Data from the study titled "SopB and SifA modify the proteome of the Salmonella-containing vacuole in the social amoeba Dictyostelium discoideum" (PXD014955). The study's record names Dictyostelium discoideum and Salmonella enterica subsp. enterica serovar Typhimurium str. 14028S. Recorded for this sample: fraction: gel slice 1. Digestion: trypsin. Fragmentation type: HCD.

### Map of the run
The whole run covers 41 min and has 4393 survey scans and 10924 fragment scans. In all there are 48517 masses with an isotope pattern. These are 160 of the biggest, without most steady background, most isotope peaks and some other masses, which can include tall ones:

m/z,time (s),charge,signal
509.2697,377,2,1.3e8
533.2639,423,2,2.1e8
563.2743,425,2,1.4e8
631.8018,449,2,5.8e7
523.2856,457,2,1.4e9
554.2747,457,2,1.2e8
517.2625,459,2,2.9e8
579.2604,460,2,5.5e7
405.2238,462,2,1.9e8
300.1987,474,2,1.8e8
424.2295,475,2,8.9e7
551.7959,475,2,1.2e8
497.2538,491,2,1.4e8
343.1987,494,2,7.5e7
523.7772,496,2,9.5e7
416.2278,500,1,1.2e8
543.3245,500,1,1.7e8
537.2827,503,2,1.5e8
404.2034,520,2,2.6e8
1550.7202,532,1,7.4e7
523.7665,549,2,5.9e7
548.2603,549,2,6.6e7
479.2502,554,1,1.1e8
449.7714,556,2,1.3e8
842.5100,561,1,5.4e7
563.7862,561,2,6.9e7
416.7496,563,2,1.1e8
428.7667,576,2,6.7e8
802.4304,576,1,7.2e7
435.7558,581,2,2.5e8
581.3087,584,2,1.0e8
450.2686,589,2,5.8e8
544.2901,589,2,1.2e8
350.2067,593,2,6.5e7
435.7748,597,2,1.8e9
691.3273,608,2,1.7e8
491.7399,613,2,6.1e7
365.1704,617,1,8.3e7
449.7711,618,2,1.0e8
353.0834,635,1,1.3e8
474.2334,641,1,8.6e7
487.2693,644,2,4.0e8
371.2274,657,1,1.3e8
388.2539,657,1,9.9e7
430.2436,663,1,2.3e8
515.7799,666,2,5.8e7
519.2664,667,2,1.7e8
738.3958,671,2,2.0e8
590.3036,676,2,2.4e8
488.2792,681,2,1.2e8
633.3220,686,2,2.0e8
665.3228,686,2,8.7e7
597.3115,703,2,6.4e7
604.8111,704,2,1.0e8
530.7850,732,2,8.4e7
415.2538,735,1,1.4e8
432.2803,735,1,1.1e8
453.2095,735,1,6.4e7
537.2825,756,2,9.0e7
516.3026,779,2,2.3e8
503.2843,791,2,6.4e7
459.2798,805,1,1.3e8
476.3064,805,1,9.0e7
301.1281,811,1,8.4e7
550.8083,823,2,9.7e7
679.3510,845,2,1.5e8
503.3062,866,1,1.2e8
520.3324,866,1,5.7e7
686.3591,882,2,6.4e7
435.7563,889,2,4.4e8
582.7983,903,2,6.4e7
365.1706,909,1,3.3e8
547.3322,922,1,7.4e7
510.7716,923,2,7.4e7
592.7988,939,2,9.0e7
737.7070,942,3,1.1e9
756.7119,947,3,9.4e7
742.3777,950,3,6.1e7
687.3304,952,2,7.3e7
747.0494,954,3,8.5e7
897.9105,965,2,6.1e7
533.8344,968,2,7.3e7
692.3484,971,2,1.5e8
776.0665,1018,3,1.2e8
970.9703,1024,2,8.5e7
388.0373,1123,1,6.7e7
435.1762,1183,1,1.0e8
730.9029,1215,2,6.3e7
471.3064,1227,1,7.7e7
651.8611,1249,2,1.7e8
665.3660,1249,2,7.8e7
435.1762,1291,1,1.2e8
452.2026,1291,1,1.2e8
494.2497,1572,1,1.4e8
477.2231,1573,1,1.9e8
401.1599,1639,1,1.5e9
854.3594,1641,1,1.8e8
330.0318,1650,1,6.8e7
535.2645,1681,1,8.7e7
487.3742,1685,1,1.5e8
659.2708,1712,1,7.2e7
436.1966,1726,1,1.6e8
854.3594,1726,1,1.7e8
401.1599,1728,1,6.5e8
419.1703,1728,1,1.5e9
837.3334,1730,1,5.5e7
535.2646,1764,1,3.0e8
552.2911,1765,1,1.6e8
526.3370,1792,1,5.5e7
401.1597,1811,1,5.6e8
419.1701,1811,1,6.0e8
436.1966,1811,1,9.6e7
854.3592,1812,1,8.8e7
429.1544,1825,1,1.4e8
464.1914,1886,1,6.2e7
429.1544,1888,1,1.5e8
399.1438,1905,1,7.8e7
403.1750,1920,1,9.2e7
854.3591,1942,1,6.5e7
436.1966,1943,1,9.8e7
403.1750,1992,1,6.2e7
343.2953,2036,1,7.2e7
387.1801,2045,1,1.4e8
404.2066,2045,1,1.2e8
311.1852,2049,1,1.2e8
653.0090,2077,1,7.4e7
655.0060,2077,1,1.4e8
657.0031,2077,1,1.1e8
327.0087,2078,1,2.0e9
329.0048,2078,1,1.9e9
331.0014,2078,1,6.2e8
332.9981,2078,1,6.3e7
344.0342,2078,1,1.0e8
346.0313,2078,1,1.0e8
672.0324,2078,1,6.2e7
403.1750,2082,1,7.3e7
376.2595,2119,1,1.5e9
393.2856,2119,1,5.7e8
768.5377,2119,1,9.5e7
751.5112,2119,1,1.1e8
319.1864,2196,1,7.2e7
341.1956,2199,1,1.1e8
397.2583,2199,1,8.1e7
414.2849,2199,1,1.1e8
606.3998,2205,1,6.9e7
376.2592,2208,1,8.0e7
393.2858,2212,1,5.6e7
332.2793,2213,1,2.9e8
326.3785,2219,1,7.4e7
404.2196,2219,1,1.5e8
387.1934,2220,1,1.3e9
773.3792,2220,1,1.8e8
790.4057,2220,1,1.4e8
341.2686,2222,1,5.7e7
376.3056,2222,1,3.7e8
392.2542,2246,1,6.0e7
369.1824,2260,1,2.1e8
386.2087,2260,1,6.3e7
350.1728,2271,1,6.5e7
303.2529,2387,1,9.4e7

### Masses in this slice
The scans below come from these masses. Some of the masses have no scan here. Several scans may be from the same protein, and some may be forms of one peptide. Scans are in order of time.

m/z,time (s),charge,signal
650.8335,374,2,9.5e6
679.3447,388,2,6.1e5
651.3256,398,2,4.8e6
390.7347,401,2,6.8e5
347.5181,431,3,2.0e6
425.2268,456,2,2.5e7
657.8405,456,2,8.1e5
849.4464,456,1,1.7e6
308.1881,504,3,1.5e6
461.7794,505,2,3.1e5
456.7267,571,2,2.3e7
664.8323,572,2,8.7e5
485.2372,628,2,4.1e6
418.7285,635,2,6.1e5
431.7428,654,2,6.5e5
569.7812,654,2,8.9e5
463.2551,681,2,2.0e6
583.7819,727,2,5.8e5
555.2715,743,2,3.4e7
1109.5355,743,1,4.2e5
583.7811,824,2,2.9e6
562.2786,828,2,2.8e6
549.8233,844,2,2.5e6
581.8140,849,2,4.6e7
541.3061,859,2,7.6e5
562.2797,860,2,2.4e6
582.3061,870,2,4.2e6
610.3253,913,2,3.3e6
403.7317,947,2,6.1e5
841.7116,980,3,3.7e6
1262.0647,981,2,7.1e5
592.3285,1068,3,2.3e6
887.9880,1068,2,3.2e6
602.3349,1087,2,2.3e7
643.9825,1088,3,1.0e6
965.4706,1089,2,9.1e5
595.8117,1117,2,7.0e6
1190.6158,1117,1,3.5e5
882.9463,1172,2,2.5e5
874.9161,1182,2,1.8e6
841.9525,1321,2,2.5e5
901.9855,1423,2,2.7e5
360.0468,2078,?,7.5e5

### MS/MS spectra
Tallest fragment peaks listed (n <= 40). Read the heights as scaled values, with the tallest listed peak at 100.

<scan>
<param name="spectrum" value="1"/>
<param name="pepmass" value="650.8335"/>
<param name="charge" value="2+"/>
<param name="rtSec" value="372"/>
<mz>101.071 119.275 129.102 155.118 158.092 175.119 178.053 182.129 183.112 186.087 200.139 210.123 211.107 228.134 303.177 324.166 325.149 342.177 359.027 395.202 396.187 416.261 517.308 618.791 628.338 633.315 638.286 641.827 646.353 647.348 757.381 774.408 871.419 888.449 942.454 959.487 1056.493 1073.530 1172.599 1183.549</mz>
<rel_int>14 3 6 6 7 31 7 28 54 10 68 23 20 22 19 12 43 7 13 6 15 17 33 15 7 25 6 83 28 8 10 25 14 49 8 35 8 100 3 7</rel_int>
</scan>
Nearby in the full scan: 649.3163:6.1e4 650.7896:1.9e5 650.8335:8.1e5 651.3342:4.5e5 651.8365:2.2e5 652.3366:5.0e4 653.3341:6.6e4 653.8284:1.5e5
Ions assigned: 101.071 is a1; 158.092 is y1-NH3; 175.119 is y1; 186.087 is int. NA; 200.139 is a2; 210.123 is b2-H2O; 211.107 is b2-NH3; 228.134 is b2; 303.177 is y2; 324.166 is b3-H2O; 325.149 is b3-NH3; 342.177 is b3; 395.202 is b4-H2O; 396.187 is b4-NH3; 416.261 is y3; 517.308 is y4; 628.338 is y5-H2O; 638.286 is b6-NH3; 641.827 is precursor-H2O(2+); 646.353 is y5; 757.381 is y6-NH3; 774.408 is y6; 871.419 is y7-NH3; 888.449 is y7; 942.454 is y8-NH3; 959.487 is y8; 1073.530 is y9; 1172.599 is y10
Leading candidate: QVNANQETLQR, probability 99%
Protein: Vacuolar proton translocating ATPase 100 kDa subunit (vatM, Q54E04)

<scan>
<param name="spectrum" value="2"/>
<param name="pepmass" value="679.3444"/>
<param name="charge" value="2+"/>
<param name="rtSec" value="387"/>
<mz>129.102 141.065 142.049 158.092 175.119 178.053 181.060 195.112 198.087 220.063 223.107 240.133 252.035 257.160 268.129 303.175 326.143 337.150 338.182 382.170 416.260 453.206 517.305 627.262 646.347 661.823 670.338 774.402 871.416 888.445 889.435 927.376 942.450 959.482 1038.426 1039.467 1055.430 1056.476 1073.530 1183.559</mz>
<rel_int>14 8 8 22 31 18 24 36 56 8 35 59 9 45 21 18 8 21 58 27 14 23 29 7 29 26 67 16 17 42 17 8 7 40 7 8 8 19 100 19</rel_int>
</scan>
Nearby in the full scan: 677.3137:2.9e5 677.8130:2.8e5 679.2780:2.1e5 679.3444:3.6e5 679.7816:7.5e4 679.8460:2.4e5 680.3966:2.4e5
Ions assigned: nothing assigned
Leading candidate: unidentified

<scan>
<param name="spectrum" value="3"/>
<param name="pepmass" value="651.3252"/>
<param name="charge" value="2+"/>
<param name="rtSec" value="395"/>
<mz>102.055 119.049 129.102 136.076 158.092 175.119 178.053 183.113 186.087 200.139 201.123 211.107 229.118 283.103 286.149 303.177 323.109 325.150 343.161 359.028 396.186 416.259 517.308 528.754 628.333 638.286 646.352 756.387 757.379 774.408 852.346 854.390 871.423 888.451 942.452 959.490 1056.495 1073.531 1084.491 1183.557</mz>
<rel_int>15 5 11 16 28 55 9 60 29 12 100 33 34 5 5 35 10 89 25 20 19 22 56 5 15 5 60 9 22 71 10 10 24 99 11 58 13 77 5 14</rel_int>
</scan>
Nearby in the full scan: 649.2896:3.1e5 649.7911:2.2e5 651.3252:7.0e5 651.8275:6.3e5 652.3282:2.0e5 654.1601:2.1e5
Compared with scan 1, this peptide measures about 0.98 Da heavier. Recurring here: scan 1's y2, y3, y4, y5, y6, y7, y8 and y9. Shifted by that mass: scan 1's b2 to 229.118, b3 to 343.161.
Ions assigned: 102.055 is a1; 158.092 is y1-NH3; 175.119 is y1; 186.087 is int. NA; 201.123 is a2; 211.107 is b2-H2O; 229.118 is b2; 286.149 is y2-NH3; 303.177 is y2; 325.150 is b3-H2O; 343.161 is b3; 396.186 is b4-H2O; 416.259 is y3; 517.308 is y4; 528.754 is y9-NH3(2+); 638.286 is b6-H2O; 646.352 is y5; 757.379 is y6-NH3; 774.408 is y6; 871.423 is y7-NH3; 888.451 is y7; 959.490 is y8; 1056.495 is y9-NH3; 1073.531 is y9
Leading candidate: Q[Deamidated]VNANQETLQR, probability 99%
Protein: Vacuolar proton translocating ATPase 100 kDa subunit (vatM, Q54E04)

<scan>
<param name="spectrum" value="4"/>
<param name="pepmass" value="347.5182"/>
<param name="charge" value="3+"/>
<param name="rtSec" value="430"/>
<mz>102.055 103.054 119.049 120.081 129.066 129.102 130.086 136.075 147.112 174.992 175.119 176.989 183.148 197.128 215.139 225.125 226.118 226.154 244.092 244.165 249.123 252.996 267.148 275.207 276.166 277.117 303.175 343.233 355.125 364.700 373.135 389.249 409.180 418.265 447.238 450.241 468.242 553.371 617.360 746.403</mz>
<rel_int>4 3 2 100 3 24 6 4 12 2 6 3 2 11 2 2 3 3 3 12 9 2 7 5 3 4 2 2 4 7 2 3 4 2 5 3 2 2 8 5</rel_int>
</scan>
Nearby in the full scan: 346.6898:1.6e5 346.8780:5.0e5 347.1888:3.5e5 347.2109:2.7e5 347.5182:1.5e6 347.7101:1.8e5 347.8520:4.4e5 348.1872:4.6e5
Ions assigned: 102.055 is imm(E); 120.081 is imm(F); 129.102 is y1-H2O; 130.086 is y1-NH3; 147.112 is y1; 244.092 is int. DQ; 249.123 is int. FE-CO; 267.148 is a2; 275.207 is y2; 277.117 is int. FE; 355.125 is int. EDQ-H2O; 364.700 is y6-H2O(2+); 373.135 is int. EDQ; 447.238 is y7(2+); 617.360 is y5; 746.403 is y6
Leading candidate: FFEDQVKK, probability 99%
Protein: Vacuolar proton translocating ATPase 100 kDa subunit (vatM, Q54E04)

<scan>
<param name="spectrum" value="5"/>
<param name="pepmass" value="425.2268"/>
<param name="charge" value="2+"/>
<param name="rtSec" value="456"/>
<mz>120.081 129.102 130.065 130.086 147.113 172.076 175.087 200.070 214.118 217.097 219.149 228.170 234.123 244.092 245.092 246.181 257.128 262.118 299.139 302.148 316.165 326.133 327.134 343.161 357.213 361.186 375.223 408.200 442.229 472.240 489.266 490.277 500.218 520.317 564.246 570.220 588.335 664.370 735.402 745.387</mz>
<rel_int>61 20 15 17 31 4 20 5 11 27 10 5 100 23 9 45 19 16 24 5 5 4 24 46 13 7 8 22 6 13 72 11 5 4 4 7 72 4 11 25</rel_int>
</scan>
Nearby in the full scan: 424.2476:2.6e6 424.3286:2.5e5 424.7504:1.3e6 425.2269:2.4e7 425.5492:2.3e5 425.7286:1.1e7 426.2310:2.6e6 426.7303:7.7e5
Ions assigned: 120.081 is imm(F); 129.102 is y1-H2O; 130.086 is y1-NH3; 147.113 is y1; 214.118 is int. VN; 228.170 is y2-H2O; 234.123 is a2; 244.092 is int. NE; 245.092 is b2-NH3; 246.181 is y2; 262.118 is b2; 343.161 is int. VNE; 357.213 is y3-H2O; 361.186 is b3; 375.223 is y3; 442.229 is int. VNEV; 472.240 is y4-NH3; 489.266 is y4; 588.335 is y5; 735.402 is y6
Leading candidate: NFVNEVK, probability 99%
Protein: Vacuolar proton translocating ATPase 100 kDa subunit (vatM, Q54E04)

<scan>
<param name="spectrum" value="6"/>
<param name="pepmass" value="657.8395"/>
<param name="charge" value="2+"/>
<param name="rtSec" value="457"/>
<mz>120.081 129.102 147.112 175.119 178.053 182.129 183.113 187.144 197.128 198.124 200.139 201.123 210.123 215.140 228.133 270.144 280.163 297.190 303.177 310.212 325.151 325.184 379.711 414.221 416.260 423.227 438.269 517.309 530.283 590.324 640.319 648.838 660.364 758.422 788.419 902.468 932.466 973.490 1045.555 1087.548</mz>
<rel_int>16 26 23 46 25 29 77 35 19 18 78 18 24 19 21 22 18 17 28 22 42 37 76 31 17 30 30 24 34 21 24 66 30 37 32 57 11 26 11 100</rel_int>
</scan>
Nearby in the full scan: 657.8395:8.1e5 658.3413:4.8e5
Relative to scan 1, this peptide measures about 14.01 Da heavier. The peaks in common include that scan's b2, y1, y2, y3 and y4. Shifted by that mass: that scan's y5 to 660.364, y6 to 788.419, y7 to 902.468, y9 to 1087.548.
Ions assigned: 175.119 is y1; 187.144 is int. TL-CO; 197.128 is int. TL-H2O; 200.139 is a2; 210.123 is b2-H2O; 215.140 is int. TL; 228.133 is b2; 303.177 is y2; 325.151 is b3-NH3; 416.260 is y3; 517.309 is y4; 648.838 is precursor-H2O(2+); 660.364 is y5; 788.419 is y6; 902.468 is y7; 1087.548 is y9
Leading candidate: QVNANQE[Methyl]TLQR, probability 90%
Protein: Vacuolar proton translocating ATPase 100 kDa subunit (vatM, Q54E04)

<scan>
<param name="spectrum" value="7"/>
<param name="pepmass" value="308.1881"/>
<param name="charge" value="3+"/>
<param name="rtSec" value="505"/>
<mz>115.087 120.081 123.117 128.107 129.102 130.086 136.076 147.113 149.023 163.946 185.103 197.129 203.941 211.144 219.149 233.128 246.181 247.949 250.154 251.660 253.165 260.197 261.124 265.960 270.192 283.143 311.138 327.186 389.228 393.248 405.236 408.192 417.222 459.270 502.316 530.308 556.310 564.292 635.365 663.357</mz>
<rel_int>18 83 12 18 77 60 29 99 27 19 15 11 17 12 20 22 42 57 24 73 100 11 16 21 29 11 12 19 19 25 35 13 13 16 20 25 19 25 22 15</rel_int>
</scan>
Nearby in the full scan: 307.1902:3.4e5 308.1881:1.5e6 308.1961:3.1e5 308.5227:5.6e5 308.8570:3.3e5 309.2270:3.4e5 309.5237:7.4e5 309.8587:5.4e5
Ions assigned: 120.081 is imm(F); 129.102 is y1-H2O; 130.086 is y1-NH3; 136.076 is imm(Y); 147.113 is y1; 197.129 is y3(2+); 233.128 is int. PY-CO; 246.181 is y2; 253.165 is b2-NH3; 261.124 is int. PY; 270.192 is b2; 283.143 is int. YF-CO; 311.138 is int. YF; 327.186 is y5(2+); 393.248 is y3; 405.236 is y6(2+); 408.192 is int. PYF; 417.222 is int. RPY; 502.316 is a4; 530.308 is b4; 556.310 is y4; 564.292 is int. RPYF
Leading candidate: IRPYFVK, probability 99%
Protein: Membrane bound O-acyl transferase family protein (DDB_G0278541, Q54XX2)

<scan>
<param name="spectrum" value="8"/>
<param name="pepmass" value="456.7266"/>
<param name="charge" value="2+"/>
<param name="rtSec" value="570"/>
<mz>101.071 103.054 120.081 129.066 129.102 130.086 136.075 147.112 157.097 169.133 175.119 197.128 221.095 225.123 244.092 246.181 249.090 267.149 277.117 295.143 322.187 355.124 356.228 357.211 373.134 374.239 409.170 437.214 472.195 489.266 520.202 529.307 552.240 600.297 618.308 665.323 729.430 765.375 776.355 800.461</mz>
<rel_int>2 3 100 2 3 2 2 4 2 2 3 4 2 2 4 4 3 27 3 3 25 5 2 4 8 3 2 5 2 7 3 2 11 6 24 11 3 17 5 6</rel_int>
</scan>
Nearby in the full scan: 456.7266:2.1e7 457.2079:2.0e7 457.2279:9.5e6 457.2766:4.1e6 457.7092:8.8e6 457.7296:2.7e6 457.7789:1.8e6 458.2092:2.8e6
Against scan 4, the neutral mass is about 128.09 Da lighter. The peaks in common include scan 4's y1. Shifted by that mass: that scan's y5 to 489.266 (y4 here), y6 to 618.308 (y5 here).
Ions assigned: 101.071 is imm(Q); 120.081 is imm(F); 129.102 is y1-H2O; 130.086 is y1-NH3; 147.112 is y1; 244.092 is int. DQ; 246.181 is y2; 267.149 is a2; 277.117 is int. FE; 295.143 is b2; 355.124 is int. EDQ-H2O; 356.228 is y3-H2O; 357.211 is y3-NH3; 373.134 is int. EDQ; 374.239 is y3; 489.266 is y4; 520.202 is int. FEDQ; 600.297 is y5-H2O; 618.308 is y5; 765.375 is y6
Leading candidate: FFEDQVK, probability 98%
Protein: Vacuolar proton translocating ATPase 100 kDa subunit (vatM, Q54E04)

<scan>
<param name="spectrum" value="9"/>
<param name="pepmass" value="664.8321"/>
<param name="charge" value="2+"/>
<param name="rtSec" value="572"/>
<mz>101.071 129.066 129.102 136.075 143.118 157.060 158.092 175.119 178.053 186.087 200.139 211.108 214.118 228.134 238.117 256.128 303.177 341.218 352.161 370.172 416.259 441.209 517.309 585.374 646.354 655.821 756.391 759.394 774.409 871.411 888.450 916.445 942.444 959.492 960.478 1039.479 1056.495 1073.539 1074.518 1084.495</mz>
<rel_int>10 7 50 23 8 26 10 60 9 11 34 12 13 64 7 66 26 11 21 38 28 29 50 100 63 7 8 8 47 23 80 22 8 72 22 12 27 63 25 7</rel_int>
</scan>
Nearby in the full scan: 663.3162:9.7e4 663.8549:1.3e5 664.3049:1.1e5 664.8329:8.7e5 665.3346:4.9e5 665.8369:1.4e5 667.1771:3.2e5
Against scan 1, this peptide measures about 28.00 Da heavier. Recurring here: scan 1's y2, y3, y4, y5, y6, y7, y8 and y9. Moved by the same mass: that scan's b2 to 256.128, b3 to 370.172.
Ions assigned: 101.071 is imm(Q); 129.066 is a1; 157.060 is b1; 158.092 is y1-NH3; 175.119 is y1; 186.087 is int. NA; 214.118 is int. VN; 228.134 is a2; 238.117 is b2-H2O; 256.128 is b2; 303.177 is y2; 352.161 is b3-H2O; 370.172 is b3; 416.259 is y3; 441.209 is b4; 517.309 is y4; 646.354 is y5; 655.821 is precursor-H2O(2+); 756.391 is y6-H2O; 774.409 is y6; 888.450 is y7; 959.492 is y8; 1056.495 is y9-NH3; 1073.539 is y9
Leading candidate: [Formyl]-QVNANQETLQR, probability 90%
Protein: Vacuolar proton translocating ATPase 100 kDa subunit (vatM, Q54E04)

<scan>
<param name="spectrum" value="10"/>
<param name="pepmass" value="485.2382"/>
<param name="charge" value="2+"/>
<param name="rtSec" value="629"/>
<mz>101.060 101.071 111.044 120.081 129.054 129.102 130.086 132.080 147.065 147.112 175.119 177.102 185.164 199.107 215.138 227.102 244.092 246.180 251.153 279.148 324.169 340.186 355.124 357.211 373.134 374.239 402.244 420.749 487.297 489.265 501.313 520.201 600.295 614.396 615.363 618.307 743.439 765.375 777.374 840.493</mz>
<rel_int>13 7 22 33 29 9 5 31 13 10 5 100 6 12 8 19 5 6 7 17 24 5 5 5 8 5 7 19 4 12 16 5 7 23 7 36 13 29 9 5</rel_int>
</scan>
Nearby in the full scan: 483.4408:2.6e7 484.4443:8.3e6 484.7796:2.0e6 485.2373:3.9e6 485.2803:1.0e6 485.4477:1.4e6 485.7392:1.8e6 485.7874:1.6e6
Relative to scan 8, this peptide measures about 57.02 Da heavier. Shared peaks include scan 8's y1, y2, y3, y4, y5 and y6.
Ions assigned: 101.071 is imm(Q); 120.081 is imm(F); 129.102 is y1-H2O; 130.086 is y1-NH3; 147.112 is y1; 177.102 is a1; 244.092 is int. DQ; 246.180 is y2; 324.169 is a2; 355.124 is int. EDQ-H2O; 357.211 is y3-NH3; 373.134 is int. EDQ; 374.239 is y3; 489.265 is y4; 520.201 is int. FEDQ; 600.295 is y5-H2O; 618.307 is y5; 765.375 is y6
Leading candidate: [Carbamidomethyl]-FFEDQVK, probability 85%
Protein: Vacuolar proton translocating ATPase 100 kDa subunit (vatM, Q54E04)

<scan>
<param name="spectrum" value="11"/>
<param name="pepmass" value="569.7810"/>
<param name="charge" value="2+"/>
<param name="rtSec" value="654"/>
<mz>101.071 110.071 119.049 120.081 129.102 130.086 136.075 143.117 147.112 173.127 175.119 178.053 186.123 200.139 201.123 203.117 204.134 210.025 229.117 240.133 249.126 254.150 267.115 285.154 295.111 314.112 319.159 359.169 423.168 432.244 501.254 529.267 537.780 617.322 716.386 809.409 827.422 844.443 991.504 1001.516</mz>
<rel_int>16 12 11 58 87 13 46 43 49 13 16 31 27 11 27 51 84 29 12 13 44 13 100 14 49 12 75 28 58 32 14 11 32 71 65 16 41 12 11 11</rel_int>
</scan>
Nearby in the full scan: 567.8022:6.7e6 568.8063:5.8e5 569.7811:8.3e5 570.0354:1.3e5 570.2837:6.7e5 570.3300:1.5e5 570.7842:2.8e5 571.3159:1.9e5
Ions assigned: 101.071 is imm(Q); 120.081 is imm(F); 129.102 is y1-H2O; 130.086 is y1-NH3; 147.112 is y1; 186.123 is y2-H2O; 201.123 is int. LN[Deamidated]-CO; 204.134 is y2; 229.117 is int. LN[Deamidated]; 267.115 is a2; 285.154 is int. QVG; 295.111 is b2; 319.159 is y3; 359.169 is b3-CH4SO; 423.168 is b3; 432.244 is y4; 537.780 is precursor-CH4SO(2+); 617.322 is y6; 716.386 is y7; 827.422 is y8-NH3; 844.443 is y8; 991.504 is y9
Leading candidate: M[Oxidation]FQVGQLN[Deamidated]GK, probability 99%
Protein: Membrane bound O-acyl transferase family protein (DDB_G0278541, Q54XX2)

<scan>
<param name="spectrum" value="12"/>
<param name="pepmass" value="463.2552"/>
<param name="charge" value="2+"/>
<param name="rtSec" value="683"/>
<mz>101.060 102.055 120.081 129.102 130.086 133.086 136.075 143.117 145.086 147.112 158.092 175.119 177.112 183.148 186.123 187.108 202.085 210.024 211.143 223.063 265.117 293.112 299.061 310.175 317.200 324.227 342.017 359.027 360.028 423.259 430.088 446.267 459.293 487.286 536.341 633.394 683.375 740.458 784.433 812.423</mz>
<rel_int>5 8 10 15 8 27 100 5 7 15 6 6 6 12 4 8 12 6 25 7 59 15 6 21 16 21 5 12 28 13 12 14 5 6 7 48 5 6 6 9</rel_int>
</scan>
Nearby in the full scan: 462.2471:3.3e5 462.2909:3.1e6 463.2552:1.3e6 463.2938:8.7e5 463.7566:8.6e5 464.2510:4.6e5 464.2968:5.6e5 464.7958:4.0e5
Ions assigned: 102.055 is imm(E); 129.102 is y1-H2O; 130.086 is y1-NH3; 136.075 is imm(Y); 147.112 is y1; 183.148 is int. PL-CO; 211.143 is int. PL; 265.117 is a2; 293.112 is b2; 310.175 is y2; 317.200 is y5(2+); 324.227 is int. PLL; 423.259 is y3; 487.286 is int. PLLY; 536.341 is y4; 633.394 is y5
Leading candidate: YEPLLYK, probability 99%
Protein: Membrane bound O-acyl transferase family protein (DDB_G0278541, Q54XX2)

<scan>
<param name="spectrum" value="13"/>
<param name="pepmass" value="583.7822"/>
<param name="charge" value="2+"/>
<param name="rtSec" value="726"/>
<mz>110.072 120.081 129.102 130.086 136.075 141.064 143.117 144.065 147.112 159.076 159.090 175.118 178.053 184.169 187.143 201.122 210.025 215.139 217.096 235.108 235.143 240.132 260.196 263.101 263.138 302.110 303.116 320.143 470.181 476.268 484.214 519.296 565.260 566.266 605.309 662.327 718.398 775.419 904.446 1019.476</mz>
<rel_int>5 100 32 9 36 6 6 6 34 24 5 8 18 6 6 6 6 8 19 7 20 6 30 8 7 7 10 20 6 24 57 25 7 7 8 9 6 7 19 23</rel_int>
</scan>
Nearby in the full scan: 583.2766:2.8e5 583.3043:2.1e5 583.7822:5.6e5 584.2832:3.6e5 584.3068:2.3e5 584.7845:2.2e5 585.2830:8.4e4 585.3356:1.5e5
Ions assigned: 120.081 is imm(F); 129.102 is y1-H2O; 130.086 is y1-NH3; 147.112 is y1; 235.108 is a2; 260.196 is y2; 263.101 is b2; 476.268 is y4; 605.309 is y5; 718.398 is y6; 904.446 is y7; 1019.476 is y8
Leading candidate: FDE[Carbamidomethyl]LESELK, probability 50%; FDELE[Carbamidomethyl]SELK, probability 20%
Too few site-determining ions to place the modification firmly.
Protein: Vacuolar proton translocating ATPase 100 kDa subunit (vatM, Q54E04), if the peptide is right

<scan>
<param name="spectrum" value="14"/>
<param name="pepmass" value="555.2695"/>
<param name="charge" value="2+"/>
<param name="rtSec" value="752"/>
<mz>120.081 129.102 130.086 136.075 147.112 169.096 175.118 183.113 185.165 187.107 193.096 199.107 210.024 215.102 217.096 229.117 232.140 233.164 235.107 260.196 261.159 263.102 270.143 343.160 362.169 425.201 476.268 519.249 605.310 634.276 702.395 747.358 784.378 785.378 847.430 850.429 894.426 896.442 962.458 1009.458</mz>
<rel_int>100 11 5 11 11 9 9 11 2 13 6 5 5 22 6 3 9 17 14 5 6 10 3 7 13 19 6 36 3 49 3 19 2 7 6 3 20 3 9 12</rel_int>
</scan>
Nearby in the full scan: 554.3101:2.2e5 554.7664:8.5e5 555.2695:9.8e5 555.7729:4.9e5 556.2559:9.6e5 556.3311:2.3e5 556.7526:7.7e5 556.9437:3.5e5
Ions assigned: 120.081 is imm(F); 175.118 is y1; 187.107 is a2; 215.102 is b2; 229.117 is int. LD; 232.140 is y2; 233.164 is int. FL-CO; 235.107 is int. DF-CO; 261.159 is int. FL; 263.102 is int. DF; 362.169 is b3; 519.249 is y5; 634.276 is y6; 747.358 is y7; 894.426 is y8; 1009.458 is y9
Leading candidate: VDFLDGTEGR selected as M+1, probability 90%; FDELESELK, probability 5%
The fragments do not clearly separate these candidates.
Protein: Putative bifunctional amine oxidase DDB_G0291301 (DDB_G0291301, Q54EW2)

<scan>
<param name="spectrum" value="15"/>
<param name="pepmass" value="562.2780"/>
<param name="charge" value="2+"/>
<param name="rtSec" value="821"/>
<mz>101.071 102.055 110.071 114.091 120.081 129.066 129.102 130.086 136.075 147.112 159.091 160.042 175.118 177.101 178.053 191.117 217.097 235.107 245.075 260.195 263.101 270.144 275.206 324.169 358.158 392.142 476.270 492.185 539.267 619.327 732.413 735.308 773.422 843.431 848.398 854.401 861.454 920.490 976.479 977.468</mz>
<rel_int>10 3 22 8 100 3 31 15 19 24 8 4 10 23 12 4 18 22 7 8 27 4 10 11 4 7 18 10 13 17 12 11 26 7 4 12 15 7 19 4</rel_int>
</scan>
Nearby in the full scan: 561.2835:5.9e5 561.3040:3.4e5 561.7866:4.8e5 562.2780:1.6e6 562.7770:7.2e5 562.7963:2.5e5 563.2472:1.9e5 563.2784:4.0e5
Ions assigned: 102.055 is imm(E); 120.081 is imm(F); 129.102 is y1-H2O; 130.086 is y1-NH3; 147.112 is y1; 235.107 is a2; 245.075 is int. DE; 260.195 is y2; 263.101 is b2; 358.158 is int. DEL; 392.142 is b3; 476.270 is y4; 619.327 is y5; 732.413 is y6; 735.308 is b6; 843.431 is y7-H2O; 861.454 is y7; 976.479 is y8
Leading candidate: FDELE[Methyl]SELK, probability 90%
Protein: Vacuolar proton translocating ATPase 100 kDa subunit (vatM, Q54E04)

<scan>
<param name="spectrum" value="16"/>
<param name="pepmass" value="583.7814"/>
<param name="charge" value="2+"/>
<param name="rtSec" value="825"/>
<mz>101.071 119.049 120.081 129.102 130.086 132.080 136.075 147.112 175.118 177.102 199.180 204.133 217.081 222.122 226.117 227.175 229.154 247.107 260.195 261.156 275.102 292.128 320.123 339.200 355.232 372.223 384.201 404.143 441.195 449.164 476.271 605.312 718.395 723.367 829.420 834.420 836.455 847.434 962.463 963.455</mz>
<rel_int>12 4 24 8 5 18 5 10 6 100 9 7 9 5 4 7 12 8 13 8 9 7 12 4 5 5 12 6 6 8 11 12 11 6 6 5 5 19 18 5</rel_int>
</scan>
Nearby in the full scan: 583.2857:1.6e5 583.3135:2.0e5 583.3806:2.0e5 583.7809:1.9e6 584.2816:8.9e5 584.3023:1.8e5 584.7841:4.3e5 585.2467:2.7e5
Relative to scan 15, the neutral mass is about 43.01 Da heavier. Shared peaks include scan 15's y1, y2 and y4.
Ions assigned: 120.081 is imm(F); 129.102 is y1-H2O; 130.086 is y1-NH3; 147.112 is y1; 177.102 is a1; 217.081 is int. ES; 260.195 is y2; 292.128 is a2; 320.123 is b2; 449.164 is b3; 476.271 is y4; 605.312 is y5; 718.395 is y6; 829.420 is y7-H2O; 847.434 is y7; 962.463 is y8
Leading candidate: [Carbamidomethyl]-FDELESELK, probability 85%
Protein: Vacuolar proton translocating ATPase 100 kDa subunit (vatM, Q54E04)

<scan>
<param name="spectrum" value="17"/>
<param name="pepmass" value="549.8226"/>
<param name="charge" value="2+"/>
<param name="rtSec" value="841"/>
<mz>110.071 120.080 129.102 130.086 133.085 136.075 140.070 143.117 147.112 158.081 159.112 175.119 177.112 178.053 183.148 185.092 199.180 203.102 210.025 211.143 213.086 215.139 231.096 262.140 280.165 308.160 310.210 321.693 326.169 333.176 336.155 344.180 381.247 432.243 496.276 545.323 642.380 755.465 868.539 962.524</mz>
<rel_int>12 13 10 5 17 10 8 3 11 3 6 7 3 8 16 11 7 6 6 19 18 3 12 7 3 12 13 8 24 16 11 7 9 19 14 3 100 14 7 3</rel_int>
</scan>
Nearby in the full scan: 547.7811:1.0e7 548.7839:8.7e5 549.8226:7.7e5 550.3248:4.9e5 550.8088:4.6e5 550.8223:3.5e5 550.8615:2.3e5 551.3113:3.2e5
Ions assigned: 129.102 is y1-H2O; 130.086 is y1-NH3; 147.112 is y1; 183.148 is int. IP-CO; 203.102 is a2; 211.143 is int. IP; 213.086 is b2-H2O; 215.139 is int. TI; 231.096 is b2; 262.140 is y2; 310.210 is int. PIV; 321.693 is y6(2+); 326.169 is b3-H2O; 333.176 is y3; 344.180 is b3; 381.247 is int. PIVA; 432.243 is y4; 496.276 is int. PIVAD; 545.323 is y5; 642.380 is y6; 755.465 is y7; 868.539 is y8
Leading candidate: ETIIPIVADK, probability 99%
Protein: NADH-ubiquinone oxidoreductase chain 1 (nad1, Q37313)

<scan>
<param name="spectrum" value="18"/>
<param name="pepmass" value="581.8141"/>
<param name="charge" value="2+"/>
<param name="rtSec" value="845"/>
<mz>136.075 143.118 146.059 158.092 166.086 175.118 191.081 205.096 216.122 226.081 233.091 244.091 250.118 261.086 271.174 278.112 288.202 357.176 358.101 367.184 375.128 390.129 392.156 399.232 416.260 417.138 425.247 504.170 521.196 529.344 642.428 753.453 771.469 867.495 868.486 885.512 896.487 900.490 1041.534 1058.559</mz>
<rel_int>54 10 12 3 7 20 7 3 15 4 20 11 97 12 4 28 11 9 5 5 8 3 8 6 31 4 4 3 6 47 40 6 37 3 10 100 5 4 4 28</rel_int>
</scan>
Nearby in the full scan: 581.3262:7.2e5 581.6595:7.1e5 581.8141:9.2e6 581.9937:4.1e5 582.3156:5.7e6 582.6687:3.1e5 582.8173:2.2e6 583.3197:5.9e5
Ions assigned: 136.075 is imm(Y); 158.092 is y1-NH3; 175.118 is y1; 226.081 is int. NE-H2O; 244.091 is int. NE; 250.118 is a2; 261.086 is b2-NH3; 271.174 is y2-NH3; 278.112 is b2; 288.202 is y2; 357.176 is int. NEL; 375.128 is b3-NH3; 392.156 is b3; 399.232 is y3-NH3; 416.260 is y3; 504.170 is b4-NH3; 521.196 is b4; 529.344 is y4; 642.428 is y5; 753.453 is y6-H2O; 771.469 is y6; 867.495 is y7-H2O; 868.486 is y7-NH3; 885.512 is y7
Leading candidate: NYNELIQLR, probability 99%
Protein: Vacuolar proton translocating ATPase 100 kDa subunit (vatM, Q54E04)

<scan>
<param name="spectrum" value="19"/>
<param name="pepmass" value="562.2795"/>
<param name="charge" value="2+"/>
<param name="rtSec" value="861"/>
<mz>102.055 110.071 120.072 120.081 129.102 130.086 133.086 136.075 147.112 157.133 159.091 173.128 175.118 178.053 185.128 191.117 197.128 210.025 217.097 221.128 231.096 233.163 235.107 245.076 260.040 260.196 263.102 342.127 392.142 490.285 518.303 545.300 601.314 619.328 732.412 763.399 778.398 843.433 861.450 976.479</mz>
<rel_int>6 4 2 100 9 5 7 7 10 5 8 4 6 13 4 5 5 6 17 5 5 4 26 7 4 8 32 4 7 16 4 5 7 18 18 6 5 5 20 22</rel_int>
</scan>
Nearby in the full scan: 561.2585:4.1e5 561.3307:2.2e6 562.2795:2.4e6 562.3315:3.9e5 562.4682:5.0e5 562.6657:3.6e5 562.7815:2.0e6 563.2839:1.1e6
Same precursor as scan 15. A modification may sit on another residue here, which would move the fragments between the two sites. Recurring here: scan 15's b2, b3, y1, y2, y5, y6, y7 and y8.
Ions assigned: 102.055 is imm(E); 120.081 is imm(F); 129.102 is y1-H2O; 130.086 is y1-NH3; 147.112 is y1; 231.096 is int. SE[Methyl]; 235.107 is a2; 245.076 is int. DE; 260.196 is y2; 263.102 is b2; 392.142 is b3; 490.285 is y4; 601.314 is y5-H2O; 619.328 is y5; 732.412 is y6; 861.450 is y7; 976.479 is y8
Leading candidate: FDELESE[Methyl]LK, probability 85%
Protein: Vacuolar proton translocating ATPase 100 kDa subunit (vatM, Q54E04)

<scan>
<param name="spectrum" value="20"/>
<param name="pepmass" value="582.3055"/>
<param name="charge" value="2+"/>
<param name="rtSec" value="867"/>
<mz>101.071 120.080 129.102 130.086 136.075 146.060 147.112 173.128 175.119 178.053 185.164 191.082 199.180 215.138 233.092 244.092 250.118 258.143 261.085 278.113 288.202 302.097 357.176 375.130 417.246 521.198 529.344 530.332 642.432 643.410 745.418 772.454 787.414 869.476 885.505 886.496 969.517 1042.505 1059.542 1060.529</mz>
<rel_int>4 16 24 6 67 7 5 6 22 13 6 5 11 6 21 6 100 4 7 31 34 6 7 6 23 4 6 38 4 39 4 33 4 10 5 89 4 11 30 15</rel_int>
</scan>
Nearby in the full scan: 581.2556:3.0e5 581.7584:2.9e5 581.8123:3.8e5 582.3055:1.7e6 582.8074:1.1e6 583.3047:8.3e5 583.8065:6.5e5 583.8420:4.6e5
Compared with scan 18, the neutral mass is about 0.98 Da heavier. The peaks in common include scan 18's b2, b4, y1 and y2. Shifted by that mass: scan 18's y3 to 417.246, y4 to 530.332, y5 to 643.410, y6 to 772.454, y7 to 886.496.
Ions assigned: 136.075 is imm(Y); 175.119 is y1; 244.092 is int. NE; 250.118 is a2; 261.085 is b2-NH3; 278.113 is b2; 288.202 is y2; 357.176 is int. NEL; 375.130 is b3-NH3; 417.246 is y3; 521.198 is b4; 530.332 is y4; 643.410 is y5; 772.454 is y6; 869.476 is y7-NH3; 886.496 is y7
Leading candidate: NYNELIQ[Deamidated]LR, probability 99%
Protein: Vacuolar proton translocating ATPase 100 kDa subunit (vatM, Q54E04)

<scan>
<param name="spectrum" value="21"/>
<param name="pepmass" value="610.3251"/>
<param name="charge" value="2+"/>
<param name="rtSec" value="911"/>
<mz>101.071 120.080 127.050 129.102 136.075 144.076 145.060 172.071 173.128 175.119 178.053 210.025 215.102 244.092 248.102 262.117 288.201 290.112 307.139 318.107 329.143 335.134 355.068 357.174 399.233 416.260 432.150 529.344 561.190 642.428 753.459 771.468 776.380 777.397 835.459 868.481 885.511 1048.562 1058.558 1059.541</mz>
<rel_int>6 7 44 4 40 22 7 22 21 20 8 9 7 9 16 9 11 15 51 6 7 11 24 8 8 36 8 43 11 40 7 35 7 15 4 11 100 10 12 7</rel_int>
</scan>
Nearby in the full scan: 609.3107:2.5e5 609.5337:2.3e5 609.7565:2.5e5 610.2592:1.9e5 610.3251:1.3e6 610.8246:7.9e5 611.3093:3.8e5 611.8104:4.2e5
Against scan 18, the neutral mass is about 57.02 Da heavier. The peaks in common include that scan's y1, y2, y3, y4, y5, y6 and y7. Moved by the same mass: scan 18's b2 to 335.134.
Ions assigned: 101.071 is imm(Q); 136.075 is imm(Y); 144.076 is a1; 172.071 is b1; 175.119 is y1; 244.092 is int. NE; 288.201 is y2; 307.139 is a2; 318.107 is b2-NH3; 335.134 is b2; 357.174 is int. NEL; 399.233 is y3-NH3; 416.260 is y3; 432.150 is b3-NH3; 529.344 is y4; 561.190 is b4-NH3; 642.428 is y5; 753.459 is y6-H2O; 771.468 is y6; 868.481 is y7-NH3; 885.511 is y7
Leading candidate: [Carbamidomethyl]-NYNELIQLR, probability 75%
Protein: Vacuolar proton translocating ATPase 100 kDa subunit (vatM, Q54E04), if the peptide is right

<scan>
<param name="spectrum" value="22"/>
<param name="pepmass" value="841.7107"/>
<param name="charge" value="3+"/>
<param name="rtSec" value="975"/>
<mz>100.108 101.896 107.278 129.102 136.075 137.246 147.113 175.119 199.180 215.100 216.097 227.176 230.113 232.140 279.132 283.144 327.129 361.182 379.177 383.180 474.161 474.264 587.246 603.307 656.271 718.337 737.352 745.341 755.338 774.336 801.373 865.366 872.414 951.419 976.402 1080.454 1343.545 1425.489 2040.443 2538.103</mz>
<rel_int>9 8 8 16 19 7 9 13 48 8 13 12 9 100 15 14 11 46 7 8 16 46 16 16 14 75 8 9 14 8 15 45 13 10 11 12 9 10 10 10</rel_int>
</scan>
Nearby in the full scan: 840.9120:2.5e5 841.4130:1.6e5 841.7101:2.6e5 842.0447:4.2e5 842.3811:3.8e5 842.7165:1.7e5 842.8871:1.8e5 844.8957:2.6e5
Ions assigned: 175.119 is y1; 199.180 is a2; 215.100 is int. VD; 216.097 is int. SQ; 227.176 is b2; 232.140 is y2; 327.129 is int. PDN; 361.182 is y3; 474.161 is int. PDNM[Oxidation]; 474.264 is y4; 587.246 is int. PDNM[Oxidation]L; 603.307 is y5; 718.337 is y6; 801.373 is y7-CH4SO; 865.366 is y7; 976.402 is y8-NH3; 1080.454 is y9
Leading candidate: LLPDNM[Oxidation]LSVVDDDSQM[Oxidation]DELEGR, probability 90%
Protein: Vacuolar proton translocating ATPase 100 kDa subunit (vatM, Q54E04)

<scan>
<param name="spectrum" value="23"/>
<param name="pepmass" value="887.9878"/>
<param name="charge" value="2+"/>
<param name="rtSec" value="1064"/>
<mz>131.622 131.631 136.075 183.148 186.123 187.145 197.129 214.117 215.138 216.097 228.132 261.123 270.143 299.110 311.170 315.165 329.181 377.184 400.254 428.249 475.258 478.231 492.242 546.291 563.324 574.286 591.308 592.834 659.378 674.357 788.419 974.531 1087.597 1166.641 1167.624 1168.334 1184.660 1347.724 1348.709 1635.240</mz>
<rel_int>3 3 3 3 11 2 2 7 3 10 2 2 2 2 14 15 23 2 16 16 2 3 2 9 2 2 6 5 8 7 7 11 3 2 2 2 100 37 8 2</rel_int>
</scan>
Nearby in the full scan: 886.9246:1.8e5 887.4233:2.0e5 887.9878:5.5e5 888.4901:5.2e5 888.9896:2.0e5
Ions assigned: 136.075 is imm(Y); 186.123 is int. NV-CO; 187.145 is a2; 197.129 is b2-H2O; 214.117 is int. NV; 215.138 is b2; 216.097 is int. TN; 261.123 is int. YP; 311.170 is b3-H2O; 315.165 is int. TNV; 329.181 is b3; 400.254 is a4; 428.249 is b4; 475.258 is y4; 546.291 is y5; 574.286 is b5-NH3; 591.308 is b5; 592.834 is y11(2+); 659.378 is y6; 674.357 is y12(2+); 788.419 is y7; 974.531 is y9; 1087.597 is y10; 1166.641 is y11-H2O; 1167.624 is y11-NH3; 1184.660 is y11; 1347.724 is y12
Leading candidate: ITNVYPLSVELASNVR, probability 99%
Protein: Membrane bound O-acyl transferase family protein (DDB_G0278541, Q54XX2)

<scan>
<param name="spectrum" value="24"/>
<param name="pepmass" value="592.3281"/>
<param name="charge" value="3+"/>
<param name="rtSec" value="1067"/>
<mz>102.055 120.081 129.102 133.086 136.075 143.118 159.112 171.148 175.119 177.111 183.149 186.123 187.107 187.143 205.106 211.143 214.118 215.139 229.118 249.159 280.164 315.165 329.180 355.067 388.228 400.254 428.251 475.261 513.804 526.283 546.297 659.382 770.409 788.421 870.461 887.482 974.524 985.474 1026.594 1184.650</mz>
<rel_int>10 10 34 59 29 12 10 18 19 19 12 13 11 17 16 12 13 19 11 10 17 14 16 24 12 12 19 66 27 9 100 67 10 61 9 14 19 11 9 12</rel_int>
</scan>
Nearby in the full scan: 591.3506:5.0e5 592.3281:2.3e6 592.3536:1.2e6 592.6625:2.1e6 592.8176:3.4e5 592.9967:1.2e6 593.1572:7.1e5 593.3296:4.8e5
Same neutral mass as scan 23, in a different charge state and at about the same time. Recurring here: scan 23's b3, b4, y4, y5, y6, y7, y9 and y11.
Ions assigned: 102.055 is imm(E); 136.075 is imm(Y); 159.112 is int. SV-CO; 175.119 is y1; 183.149 is int. PL-CO; 186.123 is int. NV-CO; 187.107 is int. SV; 187.143 is a2; 211.143 is int. PL; 214.118 is int. NV; 215.139 is b2; 229.118 is int. VE; 315.165 is int. TNV; 329.180 is b3; 388.228 is y3; 400.254 is a4; 428.251 is b4; 475.261 is y4; 526.283 is int. PLSVE; 546.297 is y5; 659.382 is y6; 770.409 is y7-H2O; 788.421 is y7; 870.461 is b8-H2O; 887.482 is y8; 974.524 is y9; 1184.650 is y11
Leading candidate: ITNVYPLSVELASNVR, probability 99%
Protein: Membrane bound O-acyl transferase family protein (DDB_G0278541, Q54XX2)

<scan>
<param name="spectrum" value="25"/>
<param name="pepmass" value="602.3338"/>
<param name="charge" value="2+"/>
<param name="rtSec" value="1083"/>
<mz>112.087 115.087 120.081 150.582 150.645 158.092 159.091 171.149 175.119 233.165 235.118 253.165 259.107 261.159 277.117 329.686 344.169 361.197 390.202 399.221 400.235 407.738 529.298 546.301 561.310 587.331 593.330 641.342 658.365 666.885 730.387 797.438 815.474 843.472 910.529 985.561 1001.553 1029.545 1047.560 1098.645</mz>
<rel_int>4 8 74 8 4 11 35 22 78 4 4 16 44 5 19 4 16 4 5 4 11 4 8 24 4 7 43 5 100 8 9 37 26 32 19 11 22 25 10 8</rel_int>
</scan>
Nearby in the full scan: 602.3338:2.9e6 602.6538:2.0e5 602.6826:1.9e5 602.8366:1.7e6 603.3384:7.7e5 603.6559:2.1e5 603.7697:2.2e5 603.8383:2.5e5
Ions assigned: 112.087 is imm(R-NH3); 120.081 is imm(F); 158.092 is y1-NH3; 159.091 is imm(W); 175.119 is y1; 233.165 is int. FL-CO; 259.107 is b2-H2O; 261.159 is int. FL; 277.117 is b2; 329.686 is y5(2+); 344.169 is y2-NH3; 361.197 is y2; 390.202 is b3; 399.221 is y6-NH3(2+); 407.738 is y6(2+); 529.298 is y8-NH3(2+); 546.301 is b4; 561.310 is y4; 593.330 is precursor-H2O(2+); 641.342 is y5-NH3; 658.365 is y5; 730.387 is b6; 797.438 is y6-NH3; 815.474 is a7; 843.472 is b7; 910.529 is y7-NH3; 1001.553 is a8; 1029.545 is b8
Leading candidate: [Acetyl]-SFLRPSIWR, probability 99%
Protein: Vacuolar proton translocating ATPase 100 kDa subunit (vatM, Q54E04)

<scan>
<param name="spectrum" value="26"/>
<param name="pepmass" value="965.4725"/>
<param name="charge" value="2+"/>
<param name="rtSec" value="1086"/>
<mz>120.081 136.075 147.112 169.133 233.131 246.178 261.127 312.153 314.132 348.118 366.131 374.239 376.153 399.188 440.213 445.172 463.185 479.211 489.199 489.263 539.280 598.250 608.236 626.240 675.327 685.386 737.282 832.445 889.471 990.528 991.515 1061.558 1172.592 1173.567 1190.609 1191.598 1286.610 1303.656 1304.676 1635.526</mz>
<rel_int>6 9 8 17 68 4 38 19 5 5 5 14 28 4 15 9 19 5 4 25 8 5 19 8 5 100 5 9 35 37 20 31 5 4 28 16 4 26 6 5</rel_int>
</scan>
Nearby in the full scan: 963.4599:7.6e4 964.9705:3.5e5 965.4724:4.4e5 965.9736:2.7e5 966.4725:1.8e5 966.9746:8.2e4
Ions assigned: 120.081 is imm(F); 136.075 is imm(Y); 147.112 is y1; 233.131 is a2; 246.178 is y2; 261.127 is b2; 312.153 is b3-CH4SO; 348.118 is int. DSY-H2O; 366.131 is int. DSY; 374.239 is y3; 376.153 is b3; 399.188 is b4-CH4SO; 440.213 is int. PVDQ; 445.172 is b4-H2O; 463.185 is b4; 479.211 is int. IDSY; 489.263 is y4; 539.280 is int. PVDQV; 598.250 is a5; 608.236 is b5-H2O; 626.240 is b5; 685.386 is y6; 832.445 is y7; 889.471 is y8; 990.528 is y9; 1061.558 is y10; 1172.592 is y11-H2O; 1173.567 is y11-NH3; 1190.609 is y11
Leading candidate: M[Oxidation]IDSYLEATGFPVDQVK selected as M+1, probability 99%
Protein: Membrane bound O-acyl transferase family protein (DDB_G0278541, Q54XX2)

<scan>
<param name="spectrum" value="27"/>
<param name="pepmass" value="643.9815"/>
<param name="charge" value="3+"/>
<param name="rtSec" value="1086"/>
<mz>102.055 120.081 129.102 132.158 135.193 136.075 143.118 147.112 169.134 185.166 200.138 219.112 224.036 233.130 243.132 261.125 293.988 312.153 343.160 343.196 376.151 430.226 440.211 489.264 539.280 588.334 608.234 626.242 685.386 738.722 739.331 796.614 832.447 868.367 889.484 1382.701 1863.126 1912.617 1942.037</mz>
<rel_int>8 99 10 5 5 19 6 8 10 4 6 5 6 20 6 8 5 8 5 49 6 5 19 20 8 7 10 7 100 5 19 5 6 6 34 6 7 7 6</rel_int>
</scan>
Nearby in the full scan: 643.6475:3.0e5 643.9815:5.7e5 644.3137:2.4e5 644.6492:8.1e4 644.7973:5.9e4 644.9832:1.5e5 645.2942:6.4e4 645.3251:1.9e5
Ions assigned: 102.055 is imm(E); 120.081 is imm(F); 129.102 is y1-H2O; 136.075 is imm(Y); 147.112 is y1; 233.130 is a2; 243.132 is int. LE; 261.125 is b2; 312.153 is b3-CH4SO; 343.160 is int. VDQ; 343.196 is y6(2+); 376.151 is b3; 440.211 is int. PVDQ; 489.264 is y4; 539.280 is int. PVDQV; 588.334 is y5; 608.234 is b5-H2O; 626.242 is b5; 685.386 is y6; 739.331 is b6; 832.447 is y7; 868.367 is b7; 889.484 is y8
Leading candidate: M[Oxidation]IDSYLEATGFPVDQVK selected as M+1, probability 99%
Protein: Membrane bound O-acyl transferase family protein (DDB_G0278541, Q54XX2)

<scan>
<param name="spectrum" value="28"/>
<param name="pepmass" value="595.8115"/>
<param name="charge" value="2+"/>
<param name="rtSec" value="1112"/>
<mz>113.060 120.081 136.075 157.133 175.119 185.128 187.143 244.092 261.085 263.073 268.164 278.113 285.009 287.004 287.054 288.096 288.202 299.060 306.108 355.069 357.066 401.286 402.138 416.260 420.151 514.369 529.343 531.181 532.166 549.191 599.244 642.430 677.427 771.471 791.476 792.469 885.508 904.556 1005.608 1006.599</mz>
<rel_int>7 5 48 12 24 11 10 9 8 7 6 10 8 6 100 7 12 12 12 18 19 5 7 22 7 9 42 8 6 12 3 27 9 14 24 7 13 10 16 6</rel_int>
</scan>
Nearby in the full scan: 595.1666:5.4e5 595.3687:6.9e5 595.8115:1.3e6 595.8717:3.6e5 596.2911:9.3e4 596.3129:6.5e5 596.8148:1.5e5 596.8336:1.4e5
Relative to scan 18, this peptide measures about 27.99 Da heavier. Recurring here: scan 18's y1, y2, y3, y4, y5, y6 and y7. Moved by the same mass: scan 18's b2 to 306.108, b3 to 420.151, b4 to 549.191.
Ions assigned: 136.075 is imm(Y); 175.119 is y1; 244.092 is int. NE; 278.113 is a2; 288.096 is b2-H2O; 288.202 is y2; 306.108 is b2; 402.138 is b3-H2O; 416.260 is y3; 420.151 is b3; 529.343 is y4; 531.181 is b4-H2O; 532.166 is b4-NH3; 549.191 is b4; 642.430 is y5; 771.471 is y6; 885.508 is y7
Leading candidate: [Formyl]-NYNELIQLR, probability 85%
Protein: Vacuolar proton translocating ATPase 100 kDa subunit (vatM, Q54E04)

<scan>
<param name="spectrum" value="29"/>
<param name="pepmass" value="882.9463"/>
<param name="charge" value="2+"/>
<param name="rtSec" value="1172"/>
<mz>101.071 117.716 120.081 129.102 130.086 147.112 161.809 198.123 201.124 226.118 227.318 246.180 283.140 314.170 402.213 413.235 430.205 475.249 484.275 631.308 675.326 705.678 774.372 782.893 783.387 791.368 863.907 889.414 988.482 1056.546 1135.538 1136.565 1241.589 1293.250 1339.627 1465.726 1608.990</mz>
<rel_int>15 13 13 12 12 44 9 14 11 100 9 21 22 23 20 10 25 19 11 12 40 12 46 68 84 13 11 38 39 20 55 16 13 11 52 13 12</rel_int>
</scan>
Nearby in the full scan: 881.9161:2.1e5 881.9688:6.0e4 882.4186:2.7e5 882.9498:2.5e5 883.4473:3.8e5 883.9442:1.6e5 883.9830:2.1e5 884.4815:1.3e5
Ions assigned: 101.071 is imm(Q); 120.081 is imm(F); 129.102 is y1-H2O; 130.086 is y1-NH3; 147.112 is y1; 198.123 is int. PQ-CO; 201.124 is b2; 226.118 is int. PQ; 246.180 is y2; 283.140 is int. PQG; 314.170 is int. VDV; 430.205 is int. PQGF; 475.249 is y4; 675.326 is y6; 774.372 is y14-NH3(2+); 782.893 is y14(2+); 889.414 is y8; 988.482 is y9; 1135.538 is y10; 1339.627 is y12
Leading candidate: LSPQGFFVDVAENDVK, probability 99%
Protein: Glutamate dehydrogenase 2 (glud2, Q54VI3)

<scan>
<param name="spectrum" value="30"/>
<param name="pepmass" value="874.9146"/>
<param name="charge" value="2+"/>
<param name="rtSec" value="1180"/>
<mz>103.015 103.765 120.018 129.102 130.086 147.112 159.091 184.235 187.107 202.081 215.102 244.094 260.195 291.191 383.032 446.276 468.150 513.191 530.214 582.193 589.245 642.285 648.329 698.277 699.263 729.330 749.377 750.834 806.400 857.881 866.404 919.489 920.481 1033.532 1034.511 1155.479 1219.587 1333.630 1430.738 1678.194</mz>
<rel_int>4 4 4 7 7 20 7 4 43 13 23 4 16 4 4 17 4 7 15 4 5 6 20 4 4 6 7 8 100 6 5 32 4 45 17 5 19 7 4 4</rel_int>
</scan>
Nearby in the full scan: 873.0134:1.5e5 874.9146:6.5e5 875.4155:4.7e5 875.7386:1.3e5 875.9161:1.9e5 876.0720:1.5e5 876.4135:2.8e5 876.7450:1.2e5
Ions assigned: 129.102 is y1-H2O; 130.086 is y1-NH3; 147.112 is y1; 159.091 is imm(W); 187.107 is a2; 202.081 is int. SN; 215.102 is b2; 260.195 is y2; 446.276 is y3; 513.191 is b5-NH3; 530.214 is b5; 648.329 is y5; 698.277 is b6-H2O; 699.263 is b6-NH3; 749.377 is y6; 806.400 is y7; 866.404 is precursor-NH3(2+); 919.489 is y8; 1033.532 is y9; 1219.587 is y10; 1333.630 is y11
Leading candidate: DVSNNWNIGTSDWLK, probability 99%
Protein: Membrane bound O-acyl transferase family protein (DDB_G0278541, Q54XX2)

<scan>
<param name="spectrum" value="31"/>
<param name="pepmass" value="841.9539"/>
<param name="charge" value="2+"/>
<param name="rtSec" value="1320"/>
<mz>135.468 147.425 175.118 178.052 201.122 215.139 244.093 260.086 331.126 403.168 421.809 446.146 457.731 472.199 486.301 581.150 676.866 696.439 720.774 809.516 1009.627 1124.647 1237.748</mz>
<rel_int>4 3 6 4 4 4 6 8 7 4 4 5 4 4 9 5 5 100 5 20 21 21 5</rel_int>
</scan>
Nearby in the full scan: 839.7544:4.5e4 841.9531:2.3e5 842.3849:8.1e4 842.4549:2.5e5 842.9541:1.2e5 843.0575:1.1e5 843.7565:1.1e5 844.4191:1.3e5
Ions assigned: 175.118 is y1; 201.122 is int. SL; 215.139 is int. LT; 244.093 is int. DGA; 260.086 is b3; 331.126 is b4; 446.146 is b5; 486.301 is y4; 696.439 is y6; 809.516 is y7; 1009.627 is y9; 1124.647 is y10; 1237.748 is y11
Leading candidate: SDGADLDSLIPLPLTR, probability 99%
Protein: RhoGEF domain-containing protein (xacC, Q54ND2)

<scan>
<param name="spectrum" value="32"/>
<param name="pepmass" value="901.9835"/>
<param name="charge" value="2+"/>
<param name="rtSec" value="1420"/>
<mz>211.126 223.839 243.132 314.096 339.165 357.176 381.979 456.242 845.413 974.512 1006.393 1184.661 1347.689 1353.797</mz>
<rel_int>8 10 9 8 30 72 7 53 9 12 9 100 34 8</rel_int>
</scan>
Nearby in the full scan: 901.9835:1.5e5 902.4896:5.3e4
Ions assigned: 243.132 is b2; 339.165 is b3-H2O; 357.176 is b3; 456.242 is b4; 974.512 is y9; 1184.661 is y11
Leading candidate: [Formyl]-ITNVYPLSVELASNVR, probability 40%
Protein: Membrane bound O-acyl transferase family protein (DDB_G0278541, Q54XX2), if the peptide is right

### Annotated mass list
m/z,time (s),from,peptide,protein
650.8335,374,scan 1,QVNANQETLQR,vatM
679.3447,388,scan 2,unknown,-
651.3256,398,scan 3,Q[Deamidated]VNANQETLQR,vatM
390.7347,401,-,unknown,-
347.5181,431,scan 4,FFEDQVKK,vatM
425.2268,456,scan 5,NFVNEVK,vatM
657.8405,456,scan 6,QVNANQE[Methyl]TLQR,vatM
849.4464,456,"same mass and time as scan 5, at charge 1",NFVNEVK,vatM
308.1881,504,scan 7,IRPYFVK,Membrane bound O-acyl transferase family protein (Q54XX2)
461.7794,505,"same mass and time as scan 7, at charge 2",IRPYFVK,Membrane bound O-acyl transferase family protein (Q54XX2)
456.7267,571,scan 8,FFEDQVK,vatM
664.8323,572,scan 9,[Formyl]-QVNANQETLQR,vatM
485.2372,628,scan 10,[Carbamidomethyl]-FFEDQVK,vatM
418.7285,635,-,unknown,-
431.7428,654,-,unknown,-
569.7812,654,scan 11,M[Oxidation]FQVGQLN[Deamidated]GK,Membrane bound O-acyl transferase family protein (Q54XX2)
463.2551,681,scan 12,YEPLLYK,Membrane bound O-acyl transferase family protein (Q54XX2)
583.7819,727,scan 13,FDE[Carbamidomethyl]LESELK (uncertain),"vatM, if the peptide is right"
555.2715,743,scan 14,VDFLDGTEGR selected as M+1,DDB_G0291301
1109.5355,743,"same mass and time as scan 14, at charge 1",VDFLDGTEGR selected as M+1,DDB_G0291301
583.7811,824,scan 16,[Carbamidomethyl]-FDELESELK,vatM
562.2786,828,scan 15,FDELE[Methyl]SELK,vatM
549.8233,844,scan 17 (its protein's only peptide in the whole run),ETIIPIVADK,nad1 (rests on one peptide)
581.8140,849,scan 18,NYNELIQLR,vatM
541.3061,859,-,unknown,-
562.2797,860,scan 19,FDELESE[Methyl]LK,vatM
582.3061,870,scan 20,NYNELIQ[Deamidated]LR,vatM
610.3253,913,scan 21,[Carbamidomethyl]-NYNELIQLR (uncertain),"vatM, if the peptide is right"
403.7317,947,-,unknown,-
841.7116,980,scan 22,LLPDNM[Oxidation]LSVVDDDSQM[Oxidation]DELEGR,vatM
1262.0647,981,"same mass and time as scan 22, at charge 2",LLPDNM[Oxidation]LSVVDDDSQM[Oxidation]DELEGR,vatM
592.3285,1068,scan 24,ITNVYPLSVELASNVR,Membrane bound O-acyl transferase family protein (Q54XX2)
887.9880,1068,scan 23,ITNVYPLSVELASNVR,Membrane bound O-acyl transferase family protein (Q54XX2)
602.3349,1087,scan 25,[Acetyl]-SFLRPSIWR,vatM
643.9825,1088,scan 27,M[Oxidation]IDSYLEATGFPVDQVK selected as M+1,Membrane bound O-acyl transferase family protein (Q54XX2)
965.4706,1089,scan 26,M[Oxidation]IDSYLEATGFPVDQVK selected as M+1,Membrane bound O-acyl transferase family protein (Q54XX2)
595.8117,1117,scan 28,[Formyl]-NYNELIQLR,vatM
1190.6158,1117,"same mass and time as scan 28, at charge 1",[Formyl]-NYNELIQLR,vatM
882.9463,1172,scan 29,LSPQGFFVDVAENDVK,glud2
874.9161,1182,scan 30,DVSNNWNIGTSDWLK,Membrane bound O-acyl transferase family protein (Q54XX2)
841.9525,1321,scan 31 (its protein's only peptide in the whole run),SDGADLDSLIPLPLTR,xacC (rests on one peptide)
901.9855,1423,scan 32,[Formyl]-ITNVYPLSVELASNVR (only a guess),"Membrane bound O-acyl transferase family protein (Q54XX2), if the peptide is right"
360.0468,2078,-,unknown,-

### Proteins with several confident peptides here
- Scans 1, 3, 4, 5, 6, 8, 9, 10, 15, 16, 18, 19, 20, 22, 25 and 28: 8 peptides of Vacuolar proton translocating ATPase 100 kDa subunit (vatM, Q54E04). These scans cover residues 2-10, 54-60, 71-78 and 85-135 of its 815 residues. Scans 13 and 21 may belong here too.
- Scans 7, 11, 12, 23, 24, 26, 27 and 30: 6 peptides of Membrane bound O-acyl transferase family protein (DDB_G0278541, Q54XX2). These scans cover residues 1-17, 191-200, 240-246, 294-324 and 381-387 of its 469 residues. Scan 32 may belong here too.